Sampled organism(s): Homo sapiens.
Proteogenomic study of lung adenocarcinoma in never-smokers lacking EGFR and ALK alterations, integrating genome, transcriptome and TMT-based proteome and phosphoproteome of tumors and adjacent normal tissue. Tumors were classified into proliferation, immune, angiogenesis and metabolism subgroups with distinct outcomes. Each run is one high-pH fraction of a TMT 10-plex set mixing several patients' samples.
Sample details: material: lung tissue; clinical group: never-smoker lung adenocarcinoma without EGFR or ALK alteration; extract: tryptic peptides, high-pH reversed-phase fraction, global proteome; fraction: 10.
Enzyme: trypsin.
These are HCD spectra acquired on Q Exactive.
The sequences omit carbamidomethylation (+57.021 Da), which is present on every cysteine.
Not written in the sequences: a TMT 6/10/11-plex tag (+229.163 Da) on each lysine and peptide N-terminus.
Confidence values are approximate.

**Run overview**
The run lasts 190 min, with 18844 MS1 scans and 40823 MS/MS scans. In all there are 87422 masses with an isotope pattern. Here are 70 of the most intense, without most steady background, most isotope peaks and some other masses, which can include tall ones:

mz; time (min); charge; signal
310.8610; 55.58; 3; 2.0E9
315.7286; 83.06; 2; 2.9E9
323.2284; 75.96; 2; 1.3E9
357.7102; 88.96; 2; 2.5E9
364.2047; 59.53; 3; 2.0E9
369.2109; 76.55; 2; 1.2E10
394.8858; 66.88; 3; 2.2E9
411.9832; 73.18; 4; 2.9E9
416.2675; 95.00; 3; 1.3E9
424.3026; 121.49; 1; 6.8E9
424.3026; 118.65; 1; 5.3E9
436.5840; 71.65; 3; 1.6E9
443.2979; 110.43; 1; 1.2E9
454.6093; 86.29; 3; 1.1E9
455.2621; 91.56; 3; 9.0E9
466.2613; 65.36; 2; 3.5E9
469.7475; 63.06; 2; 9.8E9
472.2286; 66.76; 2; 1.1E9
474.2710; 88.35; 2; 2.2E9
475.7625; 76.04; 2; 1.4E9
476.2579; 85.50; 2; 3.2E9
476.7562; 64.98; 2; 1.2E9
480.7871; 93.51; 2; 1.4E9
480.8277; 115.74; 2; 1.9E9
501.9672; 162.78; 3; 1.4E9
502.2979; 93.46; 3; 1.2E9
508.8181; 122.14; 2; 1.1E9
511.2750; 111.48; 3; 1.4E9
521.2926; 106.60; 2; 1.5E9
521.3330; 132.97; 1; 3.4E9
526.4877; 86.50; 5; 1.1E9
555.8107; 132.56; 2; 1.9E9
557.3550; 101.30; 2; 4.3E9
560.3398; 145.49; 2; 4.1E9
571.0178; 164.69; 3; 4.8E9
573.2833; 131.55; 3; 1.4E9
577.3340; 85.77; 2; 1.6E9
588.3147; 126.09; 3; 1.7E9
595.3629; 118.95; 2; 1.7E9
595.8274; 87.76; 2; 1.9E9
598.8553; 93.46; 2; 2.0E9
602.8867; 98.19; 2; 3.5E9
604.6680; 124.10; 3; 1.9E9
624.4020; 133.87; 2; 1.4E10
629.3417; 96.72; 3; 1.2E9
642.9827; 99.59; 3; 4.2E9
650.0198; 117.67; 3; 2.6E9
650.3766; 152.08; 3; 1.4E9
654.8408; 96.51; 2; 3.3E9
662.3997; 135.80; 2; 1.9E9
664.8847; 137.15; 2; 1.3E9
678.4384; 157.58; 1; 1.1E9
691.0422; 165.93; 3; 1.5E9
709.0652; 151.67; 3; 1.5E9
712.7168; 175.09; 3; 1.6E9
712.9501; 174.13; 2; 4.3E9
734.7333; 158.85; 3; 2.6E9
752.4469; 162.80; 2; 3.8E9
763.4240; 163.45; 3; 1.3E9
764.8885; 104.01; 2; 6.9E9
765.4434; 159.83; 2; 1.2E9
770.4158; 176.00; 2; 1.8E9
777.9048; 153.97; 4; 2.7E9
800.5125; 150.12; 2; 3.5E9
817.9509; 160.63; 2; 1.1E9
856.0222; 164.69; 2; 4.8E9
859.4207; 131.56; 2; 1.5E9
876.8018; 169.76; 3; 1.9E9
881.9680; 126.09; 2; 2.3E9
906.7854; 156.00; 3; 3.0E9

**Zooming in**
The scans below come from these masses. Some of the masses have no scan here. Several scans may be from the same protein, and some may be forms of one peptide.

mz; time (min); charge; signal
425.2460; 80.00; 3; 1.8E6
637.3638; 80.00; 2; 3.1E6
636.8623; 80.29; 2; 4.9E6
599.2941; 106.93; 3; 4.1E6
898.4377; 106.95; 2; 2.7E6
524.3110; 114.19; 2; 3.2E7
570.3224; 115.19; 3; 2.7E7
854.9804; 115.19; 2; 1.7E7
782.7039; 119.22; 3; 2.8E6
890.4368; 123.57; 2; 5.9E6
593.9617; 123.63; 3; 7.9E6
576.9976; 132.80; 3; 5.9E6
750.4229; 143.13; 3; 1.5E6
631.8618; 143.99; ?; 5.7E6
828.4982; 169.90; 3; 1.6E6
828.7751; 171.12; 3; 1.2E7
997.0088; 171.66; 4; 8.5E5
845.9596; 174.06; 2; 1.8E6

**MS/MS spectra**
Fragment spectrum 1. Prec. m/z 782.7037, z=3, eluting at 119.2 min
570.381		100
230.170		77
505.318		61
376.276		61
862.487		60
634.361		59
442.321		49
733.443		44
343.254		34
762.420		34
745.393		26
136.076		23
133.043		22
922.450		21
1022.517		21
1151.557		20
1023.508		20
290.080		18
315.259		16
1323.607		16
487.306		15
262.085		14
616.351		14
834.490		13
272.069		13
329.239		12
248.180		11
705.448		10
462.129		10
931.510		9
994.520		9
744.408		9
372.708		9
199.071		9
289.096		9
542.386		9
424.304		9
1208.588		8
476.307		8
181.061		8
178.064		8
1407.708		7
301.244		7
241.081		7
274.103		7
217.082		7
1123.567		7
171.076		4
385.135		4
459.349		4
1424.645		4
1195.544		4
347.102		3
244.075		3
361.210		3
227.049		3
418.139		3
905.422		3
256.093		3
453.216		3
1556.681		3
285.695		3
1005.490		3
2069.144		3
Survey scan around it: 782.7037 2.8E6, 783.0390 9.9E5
Interpreted peaks:
mz,ion
376.276,y1 +K
505.318,y2 +E
634.361,y3 +E
762.420,y4 +Q
922.450,y5 +C
1195.544,y8 +GDT
343.254,b1 +I
442.321,b2 +V
570.381,b3 +Q
733.443,b4 +Y
862.487,b5 +E
1022.517,b6 +C
1151.557,b7 +E
1208.588,b8 +G
1323.607,b9 +D
1424.645,b10 +T
487.306,y2-H2O
616.351,y3-H2O
744.408,y4-H2O
745.393,y4-NH3
372.708,y4-H2O(2+)
905.422,y5-NH3
453.216,y5-NH3(2+)
1005.490,b6-NH3
315.259,a1
542.386,a3
705.448,a4
834.490,a5
994.520,a6
1123.567,a7
199.071,internal-DT-H2O
217.082,internal-DT
244.075,internal-TC-H2O
256.093,internal-GDT-H2O
262.085,internal-TC
272.069,internal-EC-H2O
274.103,internal-GDT
289.096,internal-CQ
290.080,internal-EC
347.102,internal-CEG
418.139,internal-CQE
462.129,internal-CEGD
133.043,imm. C(cam)
136.076,imm. Y
230.170,cleaved tag
Candidates, best first:
1) IVQYECEGDTCQEEK, probability 0.99

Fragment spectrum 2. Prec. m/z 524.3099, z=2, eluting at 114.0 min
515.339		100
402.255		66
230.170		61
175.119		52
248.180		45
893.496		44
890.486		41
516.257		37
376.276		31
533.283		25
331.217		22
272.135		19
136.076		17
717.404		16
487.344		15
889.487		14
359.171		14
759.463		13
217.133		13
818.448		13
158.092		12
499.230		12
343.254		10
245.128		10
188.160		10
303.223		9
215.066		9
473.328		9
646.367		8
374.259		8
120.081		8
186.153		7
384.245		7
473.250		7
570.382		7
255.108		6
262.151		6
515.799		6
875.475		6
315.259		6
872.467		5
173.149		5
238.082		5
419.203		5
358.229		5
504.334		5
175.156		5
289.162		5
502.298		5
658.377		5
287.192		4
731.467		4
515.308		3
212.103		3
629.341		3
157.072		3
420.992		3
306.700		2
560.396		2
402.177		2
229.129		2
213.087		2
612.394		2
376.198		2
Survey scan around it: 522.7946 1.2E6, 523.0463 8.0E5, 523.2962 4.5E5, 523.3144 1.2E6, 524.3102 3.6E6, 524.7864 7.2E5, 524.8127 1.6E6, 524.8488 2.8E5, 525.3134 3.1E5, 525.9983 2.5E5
Interpreted peaks:
mz,ion
175.119,y1 +R
289.162,y2 +N
533.283,y4 +PF
646.367,y5 +L
717.404,y6 +A
331.217,b1 +T
402.255,b2 +A
515.339,b3 +L
612.394,b4 +P
759.463,b5 +F
158.092,y1-NH3
272.135,y2-NH3
419.203,y3-NH3
516.257,y4-NH3
629.341,y5-NH3
384.245,b2-H2O
303.223,a1
374.259,a2
487.344,a3
731.467,a5
515.308,precursor-H2O(2+)
515.799,precursor-NH3(2+)
217.133,internal-PF-CO
245.128,internal-PF
359.171,internal-PFN
120.081,imm. F
230.170,cleaved tag
Candidates, best first:
1) TALPFNR, probability 0.99

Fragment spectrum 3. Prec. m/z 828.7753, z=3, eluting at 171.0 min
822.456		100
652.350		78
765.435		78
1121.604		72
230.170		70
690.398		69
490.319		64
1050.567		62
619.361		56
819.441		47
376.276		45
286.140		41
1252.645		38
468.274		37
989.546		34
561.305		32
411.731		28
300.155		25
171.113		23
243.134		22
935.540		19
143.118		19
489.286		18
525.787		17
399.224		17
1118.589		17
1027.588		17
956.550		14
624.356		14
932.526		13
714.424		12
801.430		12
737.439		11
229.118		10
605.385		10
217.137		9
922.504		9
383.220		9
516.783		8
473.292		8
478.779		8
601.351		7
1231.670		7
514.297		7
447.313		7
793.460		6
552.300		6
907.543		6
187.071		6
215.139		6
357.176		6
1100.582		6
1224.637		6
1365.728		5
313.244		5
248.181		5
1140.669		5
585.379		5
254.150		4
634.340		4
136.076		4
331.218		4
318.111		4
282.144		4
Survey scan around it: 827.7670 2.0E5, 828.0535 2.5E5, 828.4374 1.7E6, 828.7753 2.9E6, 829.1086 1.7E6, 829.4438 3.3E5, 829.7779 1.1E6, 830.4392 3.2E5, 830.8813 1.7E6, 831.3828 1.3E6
Interpreted peaks:
mz,ion
376.276,y1 +K
490.319,y2 +N
619.361,y3 +E
690.398,y4 +A
819.441,y5 +E
932.526,y6 +L
989.546,y7 +G
1118.589,y8 +E
1231.670,y9 +L
331.218,b1 +T
489.286,b3 +GT
652.350,b4 +Y
765.435,b5 +I
822.456,b6 +G
935.540,b7 +I
1050.567,b8 +D
1121.604,b9 +A
1252.645,b10 +M
1365.728,b11 +L
473.292,y2-NH3
601.351,y3-H2O
801.430,y5-H2O
1100.582,y8-H2O
634.340,b4-H2O
624.356,a4
737.439,a5
907.543,a7
143.118,internal-IG-CO
171.113,internal-IG
187.071,internal-DA
215.139,internal-LE-CO
229.118,internal-ID
243.134,internal-LE
286.140,internal-GID
300.155,internal-IDA
318.111,internal-DAM
357.176,internal-GIDA
399.224,internal-IGID
136.076,imm. Y
230.170,cleaved tag
Candidates, best first:
1) TGTYIGIDAMLEGLEAENK via the M+1 peak, probability 0.99

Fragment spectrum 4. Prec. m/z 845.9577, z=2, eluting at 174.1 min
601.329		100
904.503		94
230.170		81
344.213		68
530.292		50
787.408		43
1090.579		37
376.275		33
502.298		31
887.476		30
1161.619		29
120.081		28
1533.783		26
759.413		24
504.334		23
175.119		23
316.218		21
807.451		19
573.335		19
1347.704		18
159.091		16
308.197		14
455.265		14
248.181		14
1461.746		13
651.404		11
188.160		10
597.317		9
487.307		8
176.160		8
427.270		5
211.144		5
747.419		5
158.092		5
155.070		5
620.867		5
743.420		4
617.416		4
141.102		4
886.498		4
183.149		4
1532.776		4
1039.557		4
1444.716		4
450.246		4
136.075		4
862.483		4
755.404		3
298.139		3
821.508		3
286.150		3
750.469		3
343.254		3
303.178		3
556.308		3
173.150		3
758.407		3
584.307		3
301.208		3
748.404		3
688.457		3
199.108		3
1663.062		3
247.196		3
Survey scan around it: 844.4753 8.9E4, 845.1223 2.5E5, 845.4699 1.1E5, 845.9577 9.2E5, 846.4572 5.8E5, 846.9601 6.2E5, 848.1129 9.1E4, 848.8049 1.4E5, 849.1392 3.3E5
Interpreted peaks:
mz,ion
175.119,y1 +R
303.178,y3 +GA
450.246,y4 +F
597.317,y5 +F
807.451,y7 +PI
904.503,y8 +P
1090.579,y9 +W
1161.619,y10 +A
1347.704,y11 +W
344.213,b1 +N
530.292,b2 +W
601.329,b3 +A
787.408,b4 +W
158.092,y1-NH3
286.150,y3-NH3
887.476,y8-NH3
584.307,b3-NH3
316.218,a1
502.298,a2
573.335,a3
759.413,a4
183.149,internal-PI-CO
211.144,internal-PI
308.197,internal-PPI
455.265,internal-PPIF
120.081,imm. F
159.091,imm. W
230.170,cleaved tag
Candidates, best first:
1) NWAWPPIFFGAR, probability 0.99

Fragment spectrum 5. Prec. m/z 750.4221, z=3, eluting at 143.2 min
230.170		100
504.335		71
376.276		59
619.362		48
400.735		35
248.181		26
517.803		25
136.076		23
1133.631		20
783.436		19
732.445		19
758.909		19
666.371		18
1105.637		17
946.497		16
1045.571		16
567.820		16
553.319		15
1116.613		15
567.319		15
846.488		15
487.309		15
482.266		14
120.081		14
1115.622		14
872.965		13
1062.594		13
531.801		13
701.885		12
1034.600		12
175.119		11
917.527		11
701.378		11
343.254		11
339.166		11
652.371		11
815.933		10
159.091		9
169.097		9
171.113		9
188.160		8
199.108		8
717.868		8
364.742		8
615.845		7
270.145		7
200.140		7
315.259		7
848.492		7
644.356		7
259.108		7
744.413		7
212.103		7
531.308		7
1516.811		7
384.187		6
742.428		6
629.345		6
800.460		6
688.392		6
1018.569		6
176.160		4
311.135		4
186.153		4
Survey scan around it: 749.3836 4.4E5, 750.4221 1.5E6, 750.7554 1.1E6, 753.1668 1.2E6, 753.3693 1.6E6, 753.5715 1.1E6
Interpreted peaks:
mz,ion
376.276,y1 +K
504.335,y2 +Q
619.362,y3 +D
732.445,y4 +L
846.488,y5 +N
917.527,y6 +A
1018.569,y7 +T
1115.622,y8 +P
343.254,b1 +I
800.460,b4 +WRD
400.735,b4(2+)
482.266,b5(2+) +Y
1062.594,b6 +V
531.801,b6(2+)
1133.631,b7 +A
567.319,b7(2+)
615.845,b8(2+) +P
666.371,b9(2+) +T
701.885,b10(2+) +A
1516.811,b11 +N
758.909,b11(2+)
872.965,b13(2+) +LD
487.309,y2-NH3
783.436,b4-NH3
946.497,b5-NH3
1045.571,b6-NH3
1116.613,b7-NH3
315.259,a1
1034.600,a6
1105.637,a7
744.413,precursor-NH3(3+)
169.097,internal-AP
171.113,internal-VA
199.108,internal-PT
270.145,internal-APT
384.187,internal-PTAN
136.076,imm. Y
159.091,imm. W
230.170,cleaved tag
567.820,b7(2+) M+1
Candidates, best first:
1) IWRDYVAPTANLDQK via the M+1 peak, probability 0.99

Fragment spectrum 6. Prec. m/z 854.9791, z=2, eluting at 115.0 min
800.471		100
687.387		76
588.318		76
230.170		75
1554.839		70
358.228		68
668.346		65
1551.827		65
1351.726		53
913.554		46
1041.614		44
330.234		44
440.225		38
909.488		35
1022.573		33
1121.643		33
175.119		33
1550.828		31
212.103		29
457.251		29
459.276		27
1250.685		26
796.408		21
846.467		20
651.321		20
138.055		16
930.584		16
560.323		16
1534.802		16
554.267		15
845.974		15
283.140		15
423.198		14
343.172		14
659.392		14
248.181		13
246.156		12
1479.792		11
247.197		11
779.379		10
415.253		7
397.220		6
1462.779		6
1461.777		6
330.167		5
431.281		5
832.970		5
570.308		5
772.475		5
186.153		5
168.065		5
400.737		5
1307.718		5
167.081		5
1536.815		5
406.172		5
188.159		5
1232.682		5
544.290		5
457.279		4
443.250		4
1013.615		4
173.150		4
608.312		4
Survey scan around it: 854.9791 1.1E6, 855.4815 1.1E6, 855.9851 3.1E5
Interpreted peaks:
mz,ion
175.119,y1 +R
246.156,y2 +A
457.251,y4 +PN
668.346,y6 +PN
796.408,y7 +Q
909.488,y8 +L
1022.573,y9 +L
1121.643,y10 +V
1250.685,y11 +E
1351.726,y12 +T
358.228,b1 +Q
459.276,b2 +T
588.318,b3 +E
687.387,b4 +V
800.471,b5 +L
913.554,b6 +L
1041.614,b7 +Q
343.172,y3-NH3
440.225,y4-NH3
554.267,y5-NH3
651.321,y6-NH3
779.379,y7-NH3
1232.682,y11-H2O
570.308,b3-H2O
330.234,a1
431.281,a2
560.323,a3
659.392,a4
772.475,a5
1013.615,a7
845.974,precursor-H2O(2+)
846.467,precursor-NH3(2+)
212.103,internal-PN
283.140,internal-PNA
330.167,internal-TEV
423.198,internal-PNPN
443.250,internal-TEVL
230.170,cleaved tag
Candidates, best first:
1) QTEVLLQPNPNAR, probability 0.99

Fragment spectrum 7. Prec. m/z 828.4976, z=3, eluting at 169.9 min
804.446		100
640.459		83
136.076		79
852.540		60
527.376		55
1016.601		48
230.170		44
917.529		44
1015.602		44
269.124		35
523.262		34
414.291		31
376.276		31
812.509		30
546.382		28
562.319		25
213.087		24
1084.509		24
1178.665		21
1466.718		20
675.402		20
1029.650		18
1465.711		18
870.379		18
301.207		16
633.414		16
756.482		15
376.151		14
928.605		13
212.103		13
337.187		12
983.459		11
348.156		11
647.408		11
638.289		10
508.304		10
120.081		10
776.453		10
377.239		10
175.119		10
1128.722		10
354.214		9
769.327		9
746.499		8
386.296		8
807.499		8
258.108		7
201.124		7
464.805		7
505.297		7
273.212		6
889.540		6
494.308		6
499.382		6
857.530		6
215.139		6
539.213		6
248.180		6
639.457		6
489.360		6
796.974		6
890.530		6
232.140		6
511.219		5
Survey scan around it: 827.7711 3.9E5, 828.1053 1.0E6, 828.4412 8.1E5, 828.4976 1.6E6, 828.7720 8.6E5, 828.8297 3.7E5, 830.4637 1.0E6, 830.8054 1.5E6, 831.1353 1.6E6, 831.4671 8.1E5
Interpreted peaks:
mz,ion
376.276,y1 +K
489.360,y2 +I
546.382,y3 +G
633.414,y4 +S
746.499,y5 +L
301.207,b1 +A
414.291,b2 +L
527.376,b3 +L
640.459,b4 +L
852.540,b6 +PD
1015.602,b7 +Y
1178.665,b8 +Y
928.605,y7-CH4SO
1029.650,y8-CH4SO
1128.722,y9-CH4SO
273.212,a1
386.296,a2
499.382,a3
376.151,internal-PDY
539.213,internal-PDYY
136.076,imm. Y
230.170,cleaved tag
1016.601,b7 M+1
Candidates, best first:
1) ALLLPDYYLVTVM[+15.9949]LSGIK, probability 0.90

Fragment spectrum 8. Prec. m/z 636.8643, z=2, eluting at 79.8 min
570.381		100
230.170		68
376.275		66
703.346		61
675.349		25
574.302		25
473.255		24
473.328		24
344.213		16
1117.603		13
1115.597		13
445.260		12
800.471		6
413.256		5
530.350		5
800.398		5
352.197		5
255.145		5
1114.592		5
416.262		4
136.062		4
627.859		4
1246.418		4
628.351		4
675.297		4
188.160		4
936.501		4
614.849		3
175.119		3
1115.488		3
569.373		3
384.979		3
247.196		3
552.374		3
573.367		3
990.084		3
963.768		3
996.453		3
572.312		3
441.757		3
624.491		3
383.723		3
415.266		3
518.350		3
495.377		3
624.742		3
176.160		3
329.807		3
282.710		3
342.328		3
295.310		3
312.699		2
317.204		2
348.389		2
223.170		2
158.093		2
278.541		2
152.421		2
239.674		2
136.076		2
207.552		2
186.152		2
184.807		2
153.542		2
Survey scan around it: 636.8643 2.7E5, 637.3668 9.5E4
Interpreted peaks:
mz,ion
376.275,y1 +K
473.328,y2 +P
570.381,y3 +P
800.471,y5 +TE
344.213,b1 +N
473.255,b2 +E
574.302,b3 +T
703.346,b4 +E
800.398,b5 +P
552.374,y3-H2O
445.260,a2
675.349,a4
627.859,precursor-H2O(2+)
628.351,precursor-NH3(2+)
230.170,cleaved tag
Candidates, best first:
1) NETEPPK, probability 0.98

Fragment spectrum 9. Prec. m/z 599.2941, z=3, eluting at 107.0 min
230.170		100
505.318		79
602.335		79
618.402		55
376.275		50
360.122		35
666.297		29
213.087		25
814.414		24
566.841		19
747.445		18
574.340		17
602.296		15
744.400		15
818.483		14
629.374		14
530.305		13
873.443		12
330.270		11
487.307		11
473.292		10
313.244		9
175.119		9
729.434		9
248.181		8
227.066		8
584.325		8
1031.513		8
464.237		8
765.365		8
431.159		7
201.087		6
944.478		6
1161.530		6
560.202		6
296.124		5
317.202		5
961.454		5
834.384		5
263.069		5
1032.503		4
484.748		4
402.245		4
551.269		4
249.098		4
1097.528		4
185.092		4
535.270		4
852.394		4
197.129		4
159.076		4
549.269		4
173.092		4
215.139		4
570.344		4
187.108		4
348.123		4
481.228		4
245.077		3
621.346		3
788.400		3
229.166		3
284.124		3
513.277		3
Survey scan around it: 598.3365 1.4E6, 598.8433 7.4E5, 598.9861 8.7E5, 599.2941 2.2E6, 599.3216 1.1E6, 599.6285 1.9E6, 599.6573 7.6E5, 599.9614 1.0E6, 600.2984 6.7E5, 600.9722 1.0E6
Interpreted peaks:
mz,ion
175.119,y1 +R
402.245,y3 +NL
530.305,y4 +Q
629.374,y5 +V
744.400,y6 +D
873.443,y7 +E
944.478,y8 +A
1031.513,y9 +S
317.202,b1 +S
464.237,b2 +M[+15.9949]
551.269,b3 +S
666.297,b4 +D
765.365,b5 +V
852.394,b6 +S
513.277,y4-NH3
602.296,b4-CH4SO
788.400,b6-CH4SO
834.384,b6-H2O
230.170,cleaved tag
Candidates, best first:
1) SM[+15.9949]SDVSAEDVQNLR, probability 0.99

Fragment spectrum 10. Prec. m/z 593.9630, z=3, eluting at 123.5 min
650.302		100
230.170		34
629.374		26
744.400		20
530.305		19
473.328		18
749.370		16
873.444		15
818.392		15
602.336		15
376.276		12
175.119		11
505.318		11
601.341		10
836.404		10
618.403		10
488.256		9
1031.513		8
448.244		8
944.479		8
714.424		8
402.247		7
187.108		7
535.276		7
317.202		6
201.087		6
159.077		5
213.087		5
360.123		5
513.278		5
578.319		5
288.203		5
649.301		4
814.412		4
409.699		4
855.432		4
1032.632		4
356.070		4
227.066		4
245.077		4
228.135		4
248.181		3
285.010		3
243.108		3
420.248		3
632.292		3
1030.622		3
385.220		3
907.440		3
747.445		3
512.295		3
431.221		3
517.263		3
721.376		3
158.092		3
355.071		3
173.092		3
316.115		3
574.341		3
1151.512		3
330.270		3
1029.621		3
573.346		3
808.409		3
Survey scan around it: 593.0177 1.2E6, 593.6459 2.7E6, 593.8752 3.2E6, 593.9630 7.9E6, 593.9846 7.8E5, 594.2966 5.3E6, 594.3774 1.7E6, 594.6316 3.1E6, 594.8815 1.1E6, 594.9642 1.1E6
Relative to scan 9, this peptide measures about 15.99 Da lighter. Shared peaks include that scan's y1, y3, y4, y5, y6, y7, y8 and y9. Shifted by that mass: that scan's b2 to 448.244, b3 to 535.276, b4 to 650.302, b5 to 749.370, b6 to 836.404.
Interpreted peaks:
mz,ion
175.119,y1 +R
288.203,y2 +L
402.247,y3 +N
530.305,y4 +Q
629.374,y5 +V
744.400,y6 +D
873.444,y7 +E
944.479,y8 +A
1031.513,y9 +S
317.202,b1 +S
448.244,b2 +M
535.276,b3 +S
650.302,b4 +D
749.370,b5 +V
836.404,b6 +S
907.440,b7 +A
1151.512,b9 +ED
158.092,y1-NH3
385.220,y3-NH3
512.295,y4-H2O
513.278,y4-NH3
855.432,y7-H2O
517.263,b3-H2O
632.292,b4-H2O
818.392,b6-H2O
420.248,a2
721.376,a5
808.409,a6
159.077,internal-SA
173.092,internal-AE-CO
187.108,internal-VS
201.087,internal-AE
227.066,internal-ED-H2O
228.135,internal-VQ
243.108,internal-QN
245.077,internal-ED
316.115,internal-AED
230.170,cleaved tag
Candidates, best first:
1) SMSDVSAEDVQNLR, probability 0.99

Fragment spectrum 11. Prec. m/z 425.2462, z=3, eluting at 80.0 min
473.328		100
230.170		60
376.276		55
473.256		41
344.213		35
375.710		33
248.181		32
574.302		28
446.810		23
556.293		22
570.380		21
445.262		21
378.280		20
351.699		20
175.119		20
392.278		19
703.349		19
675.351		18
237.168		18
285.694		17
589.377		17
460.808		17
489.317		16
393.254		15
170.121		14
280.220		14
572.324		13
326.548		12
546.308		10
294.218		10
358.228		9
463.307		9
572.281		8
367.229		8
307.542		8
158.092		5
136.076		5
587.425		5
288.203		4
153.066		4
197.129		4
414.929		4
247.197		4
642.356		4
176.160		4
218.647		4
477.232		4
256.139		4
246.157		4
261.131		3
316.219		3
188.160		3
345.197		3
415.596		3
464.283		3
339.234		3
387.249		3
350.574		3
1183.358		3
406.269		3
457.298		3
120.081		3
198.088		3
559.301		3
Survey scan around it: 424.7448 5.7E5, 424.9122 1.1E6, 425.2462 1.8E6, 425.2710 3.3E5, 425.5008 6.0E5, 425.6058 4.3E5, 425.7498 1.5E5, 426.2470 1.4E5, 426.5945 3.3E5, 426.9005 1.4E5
Interpreted peaks:
mz,ion
376.276,y1 +K
473.328,y2 +P
237.168,y2(2+)
570.380,y3 +P
285.694,y3(2+)
344.213,b1 +N
473.256,b2 +E
574.302,b3 +T
703.349,b4 +E
556.293,b3-H2O
316.219,a1
445.262,a2
546.308,a3
675.351,a4
230.170,cleaved tag
Candidates, best first:
1) NETEPPK via the M+1 peak, probability 0.98

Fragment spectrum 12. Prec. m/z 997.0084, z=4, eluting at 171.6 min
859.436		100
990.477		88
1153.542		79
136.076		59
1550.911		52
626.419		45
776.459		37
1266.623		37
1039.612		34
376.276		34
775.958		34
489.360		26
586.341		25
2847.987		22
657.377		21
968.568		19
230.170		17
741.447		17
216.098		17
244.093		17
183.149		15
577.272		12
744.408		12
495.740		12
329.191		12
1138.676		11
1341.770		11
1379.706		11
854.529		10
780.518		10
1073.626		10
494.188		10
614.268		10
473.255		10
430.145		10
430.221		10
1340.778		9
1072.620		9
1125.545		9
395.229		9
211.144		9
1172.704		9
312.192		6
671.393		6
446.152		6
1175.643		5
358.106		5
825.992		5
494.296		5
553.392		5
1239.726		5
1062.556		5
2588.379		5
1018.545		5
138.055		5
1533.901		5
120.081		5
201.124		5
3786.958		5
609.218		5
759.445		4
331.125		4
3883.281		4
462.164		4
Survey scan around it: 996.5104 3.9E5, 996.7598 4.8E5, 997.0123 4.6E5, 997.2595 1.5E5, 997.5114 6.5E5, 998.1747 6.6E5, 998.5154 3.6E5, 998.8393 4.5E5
Interpreted peaks:
mz,ion
376.276,y1 +K
489.360,y2 +I
626.419,y3 +H
741.447,y4 +D
854.529,y5 +L
968.568,y6 +N
1039.612,y7 +A
1138.676,y8 +V
1239.726,y9 +T
1340.778,y10 +T
1550.911,y12 +PI
775.958,y12(2+)
473.255,b2 +EN
586.341,b3 +L
657.377,b4 +A
744.408,b5 +S
859.436,b6 +D
990.477,b7 +M
1153.542,b8 +Y
1266.623,b9 +L
1379.706,b10 +I
1125.545,a8
183.149,internal-PI-CO
201.124,internal-IS
211.144,internal-PI
216.098,internal-SQ
244.093,internal-DQ
312.192,internal-PIT
331.125,internal-SDQ
446.152,internal-DSDQ
462.164,internal-SQMD
494.188,internal-SDQY
136.076,imm. Y
230.170,cleaved tag
776.459,y12(2+) M+1
Candidates, best first:
1) ENLASDMYLISQMDSDQYVPITTVANLDHIK via the M+2 peak, probability 0.70
2) ENLASDMYLISQMDSDQ[+0.9840]YVPITTVANLDHIK via the M+1 peak, probability 0.15
3) ENLASDMYLISQ[+0.9840]MDSDQYVPITTVANLDHIK via the M+1 peak, probability 0.15
The extra dalton could be deamidation or an isotope peak.

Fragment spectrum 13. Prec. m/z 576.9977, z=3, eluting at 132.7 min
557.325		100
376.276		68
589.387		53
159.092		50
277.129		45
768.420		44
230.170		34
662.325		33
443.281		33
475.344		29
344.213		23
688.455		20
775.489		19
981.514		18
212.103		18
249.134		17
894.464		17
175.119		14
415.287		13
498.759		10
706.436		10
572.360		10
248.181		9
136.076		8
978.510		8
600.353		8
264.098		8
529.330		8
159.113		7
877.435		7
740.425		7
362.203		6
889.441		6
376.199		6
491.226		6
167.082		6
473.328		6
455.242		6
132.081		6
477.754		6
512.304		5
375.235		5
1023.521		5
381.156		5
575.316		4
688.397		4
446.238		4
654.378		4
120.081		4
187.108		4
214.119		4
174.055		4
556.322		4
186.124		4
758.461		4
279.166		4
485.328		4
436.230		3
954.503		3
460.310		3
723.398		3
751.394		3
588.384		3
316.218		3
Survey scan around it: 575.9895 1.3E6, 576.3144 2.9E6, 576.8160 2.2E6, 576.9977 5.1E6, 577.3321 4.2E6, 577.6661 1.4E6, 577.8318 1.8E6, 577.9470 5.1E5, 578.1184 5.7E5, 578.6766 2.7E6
Interpreted peaks:
mz,ion
376.276,y1 +K
475.344,y2 +V
589.387,y3 +N
688.455,y4 +V
775.489,y5 +S
344.213,b1 +N
443.281,b2 +V
557.325,b3 +N
654.378,b4 +P
768.420,b5 +N
954.503,b6 +W
572.360,y3-NH3
758.461,y5-NH3
751.394,b5-NH3
1023.521,b7-H2O
316.218,a1
415.287,a2
529.330,a3
740.425,a5
159.113,internal-SV-CO
186.124,internal-VN-CO
187.108,internal-SV
212.103,internal-NP
214.119,internal-VN
159.092,imm. W
230.170,cleaved tag
Candidates, best first:
1) NVNPNWSVNVK, probability 0.99

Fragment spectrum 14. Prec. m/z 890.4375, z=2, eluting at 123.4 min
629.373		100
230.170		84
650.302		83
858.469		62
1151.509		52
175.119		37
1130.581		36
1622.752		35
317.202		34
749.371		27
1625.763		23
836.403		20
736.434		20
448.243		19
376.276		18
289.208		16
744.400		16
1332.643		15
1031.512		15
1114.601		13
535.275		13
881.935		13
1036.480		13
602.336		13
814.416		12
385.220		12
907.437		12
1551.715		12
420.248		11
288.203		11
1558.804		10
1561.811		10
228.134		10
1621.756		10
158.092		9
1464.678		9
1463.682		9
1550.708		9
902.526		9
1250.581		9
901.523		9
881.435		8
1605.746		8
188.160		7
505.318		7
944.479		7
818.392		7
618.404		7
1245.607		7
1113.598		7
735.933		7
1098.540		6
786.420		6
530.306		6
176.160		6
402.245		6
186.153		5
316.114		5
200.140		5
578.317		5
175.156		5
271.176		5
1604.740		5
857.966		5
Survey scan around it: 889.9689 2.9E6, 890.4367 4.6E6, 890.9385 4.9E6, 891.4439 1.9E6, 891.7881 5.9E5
Same neutral mass as scan 10, in a different charge state and at about the same time. The peaks in common include that scan's y1, y2, y3, y4, y5, y6, y8 and y9.
Interpreted peaks:
mz,ion
175.119,y1 +R
288.203,y2 +L
402.245,y3 +N
530.306,y4 +Q
629.373,y5 +V
744.400,y6 +D
944.479,y8 +AE
1031.512,y9 +S
1130.581,y10 +V
1245.607,y11 +D
1332.643,y12 +S
1463.682,y13 +M
317.202,b1 +S
448.243,b2 +M
535.275,b3 +S
650.302,b4 +D
749.371,b5 +V
836.403,b6 +S
907.437,b7 +A
1036.480,b8 +E
1151.509,b9 +D
1250.581,b10 +V
158.092,y1-NH3
271.176,y2-NH3
385.220,y3-NH3
818.392,b6-H2O
289.208,a1
420.248,a2
881.435,precursor-H2O(2+)
881.935,precursor-NH3(2+)
200.140,internal-VQ-CO
228.134,internal-VQ
316.114,internal-AED
230.170,cleaved tag
1464.678,y13 M+1
Candidates, best first:
1) SMSDVSAEDVQNLR, probability 0.99

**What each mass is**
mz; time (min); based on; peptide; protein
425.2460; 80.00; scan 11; NETEPPK via the M+1 peak; NEMF
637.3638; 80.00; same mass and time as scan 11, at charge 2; NETEPPK via the M+1 peak; NEMF
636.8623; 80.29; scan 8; NETEPPK; NEMF
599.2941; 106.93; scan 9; SM[+15.9949]SDVSAEDVQNLR; LMO7
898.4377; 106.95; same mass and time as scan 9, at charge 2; SM[+15.9949]SDVSAEDVQNLR; LMO7
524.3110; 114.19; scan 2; TALPFNR; LMO7
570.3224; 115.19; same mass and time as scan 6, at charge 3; QTEVLLQPNPNAR; SH3GLB1
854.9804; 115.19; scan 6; QTEVLLQPNPNAR; SH3GLB1
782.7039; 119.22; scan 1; IVQYECEGDTCQEEK; BRAP
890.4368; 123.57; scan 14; SMSDVSAEDVQNLR; LMO7
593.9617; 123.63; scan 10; SMSDVSAEDVQNLR; LMO7
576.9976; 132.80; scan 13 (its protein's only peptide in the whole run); NVNPNWSVNVK; DCLK1 (or a close relative) (rests on one peptide)
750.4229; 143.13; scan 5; IWRDYVAPTANLDQK via the M+1 peak; SND1
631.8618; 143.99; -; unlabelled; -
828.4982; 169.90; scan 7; ALLLPDYYLVTVM[+15.9949]LSGIK; SND1
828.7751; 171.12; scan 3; TGTYIGIDAMLEGLEAENK via the M+1 peak; PTPRC
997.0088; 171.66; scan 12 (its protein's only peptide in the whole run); ENLASDMYLISQMDSDQYVPITTVANLDHIK via the M+2 peak (uncertain); LARP4B (rests on one peptide)
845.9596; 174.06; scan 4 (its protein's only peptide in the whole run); NWAWPPIFFGAR; TSPO (rests on one peptide)

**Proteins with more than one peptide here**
- Scans 2, 9, 10 and 14: 2 peptides of LIM domain only protein 7 (LMO7, Q8WWI1). These scans cover residues 306-312 and 704-717 of its 1683 residues.
- Scans 5 and 7: 2 peptides of Staphylococcal nuclease domain-containing protein 1 (SND1, Q7KZF4). These scans cover residues 210-227 and 325-339 of its 910 residues.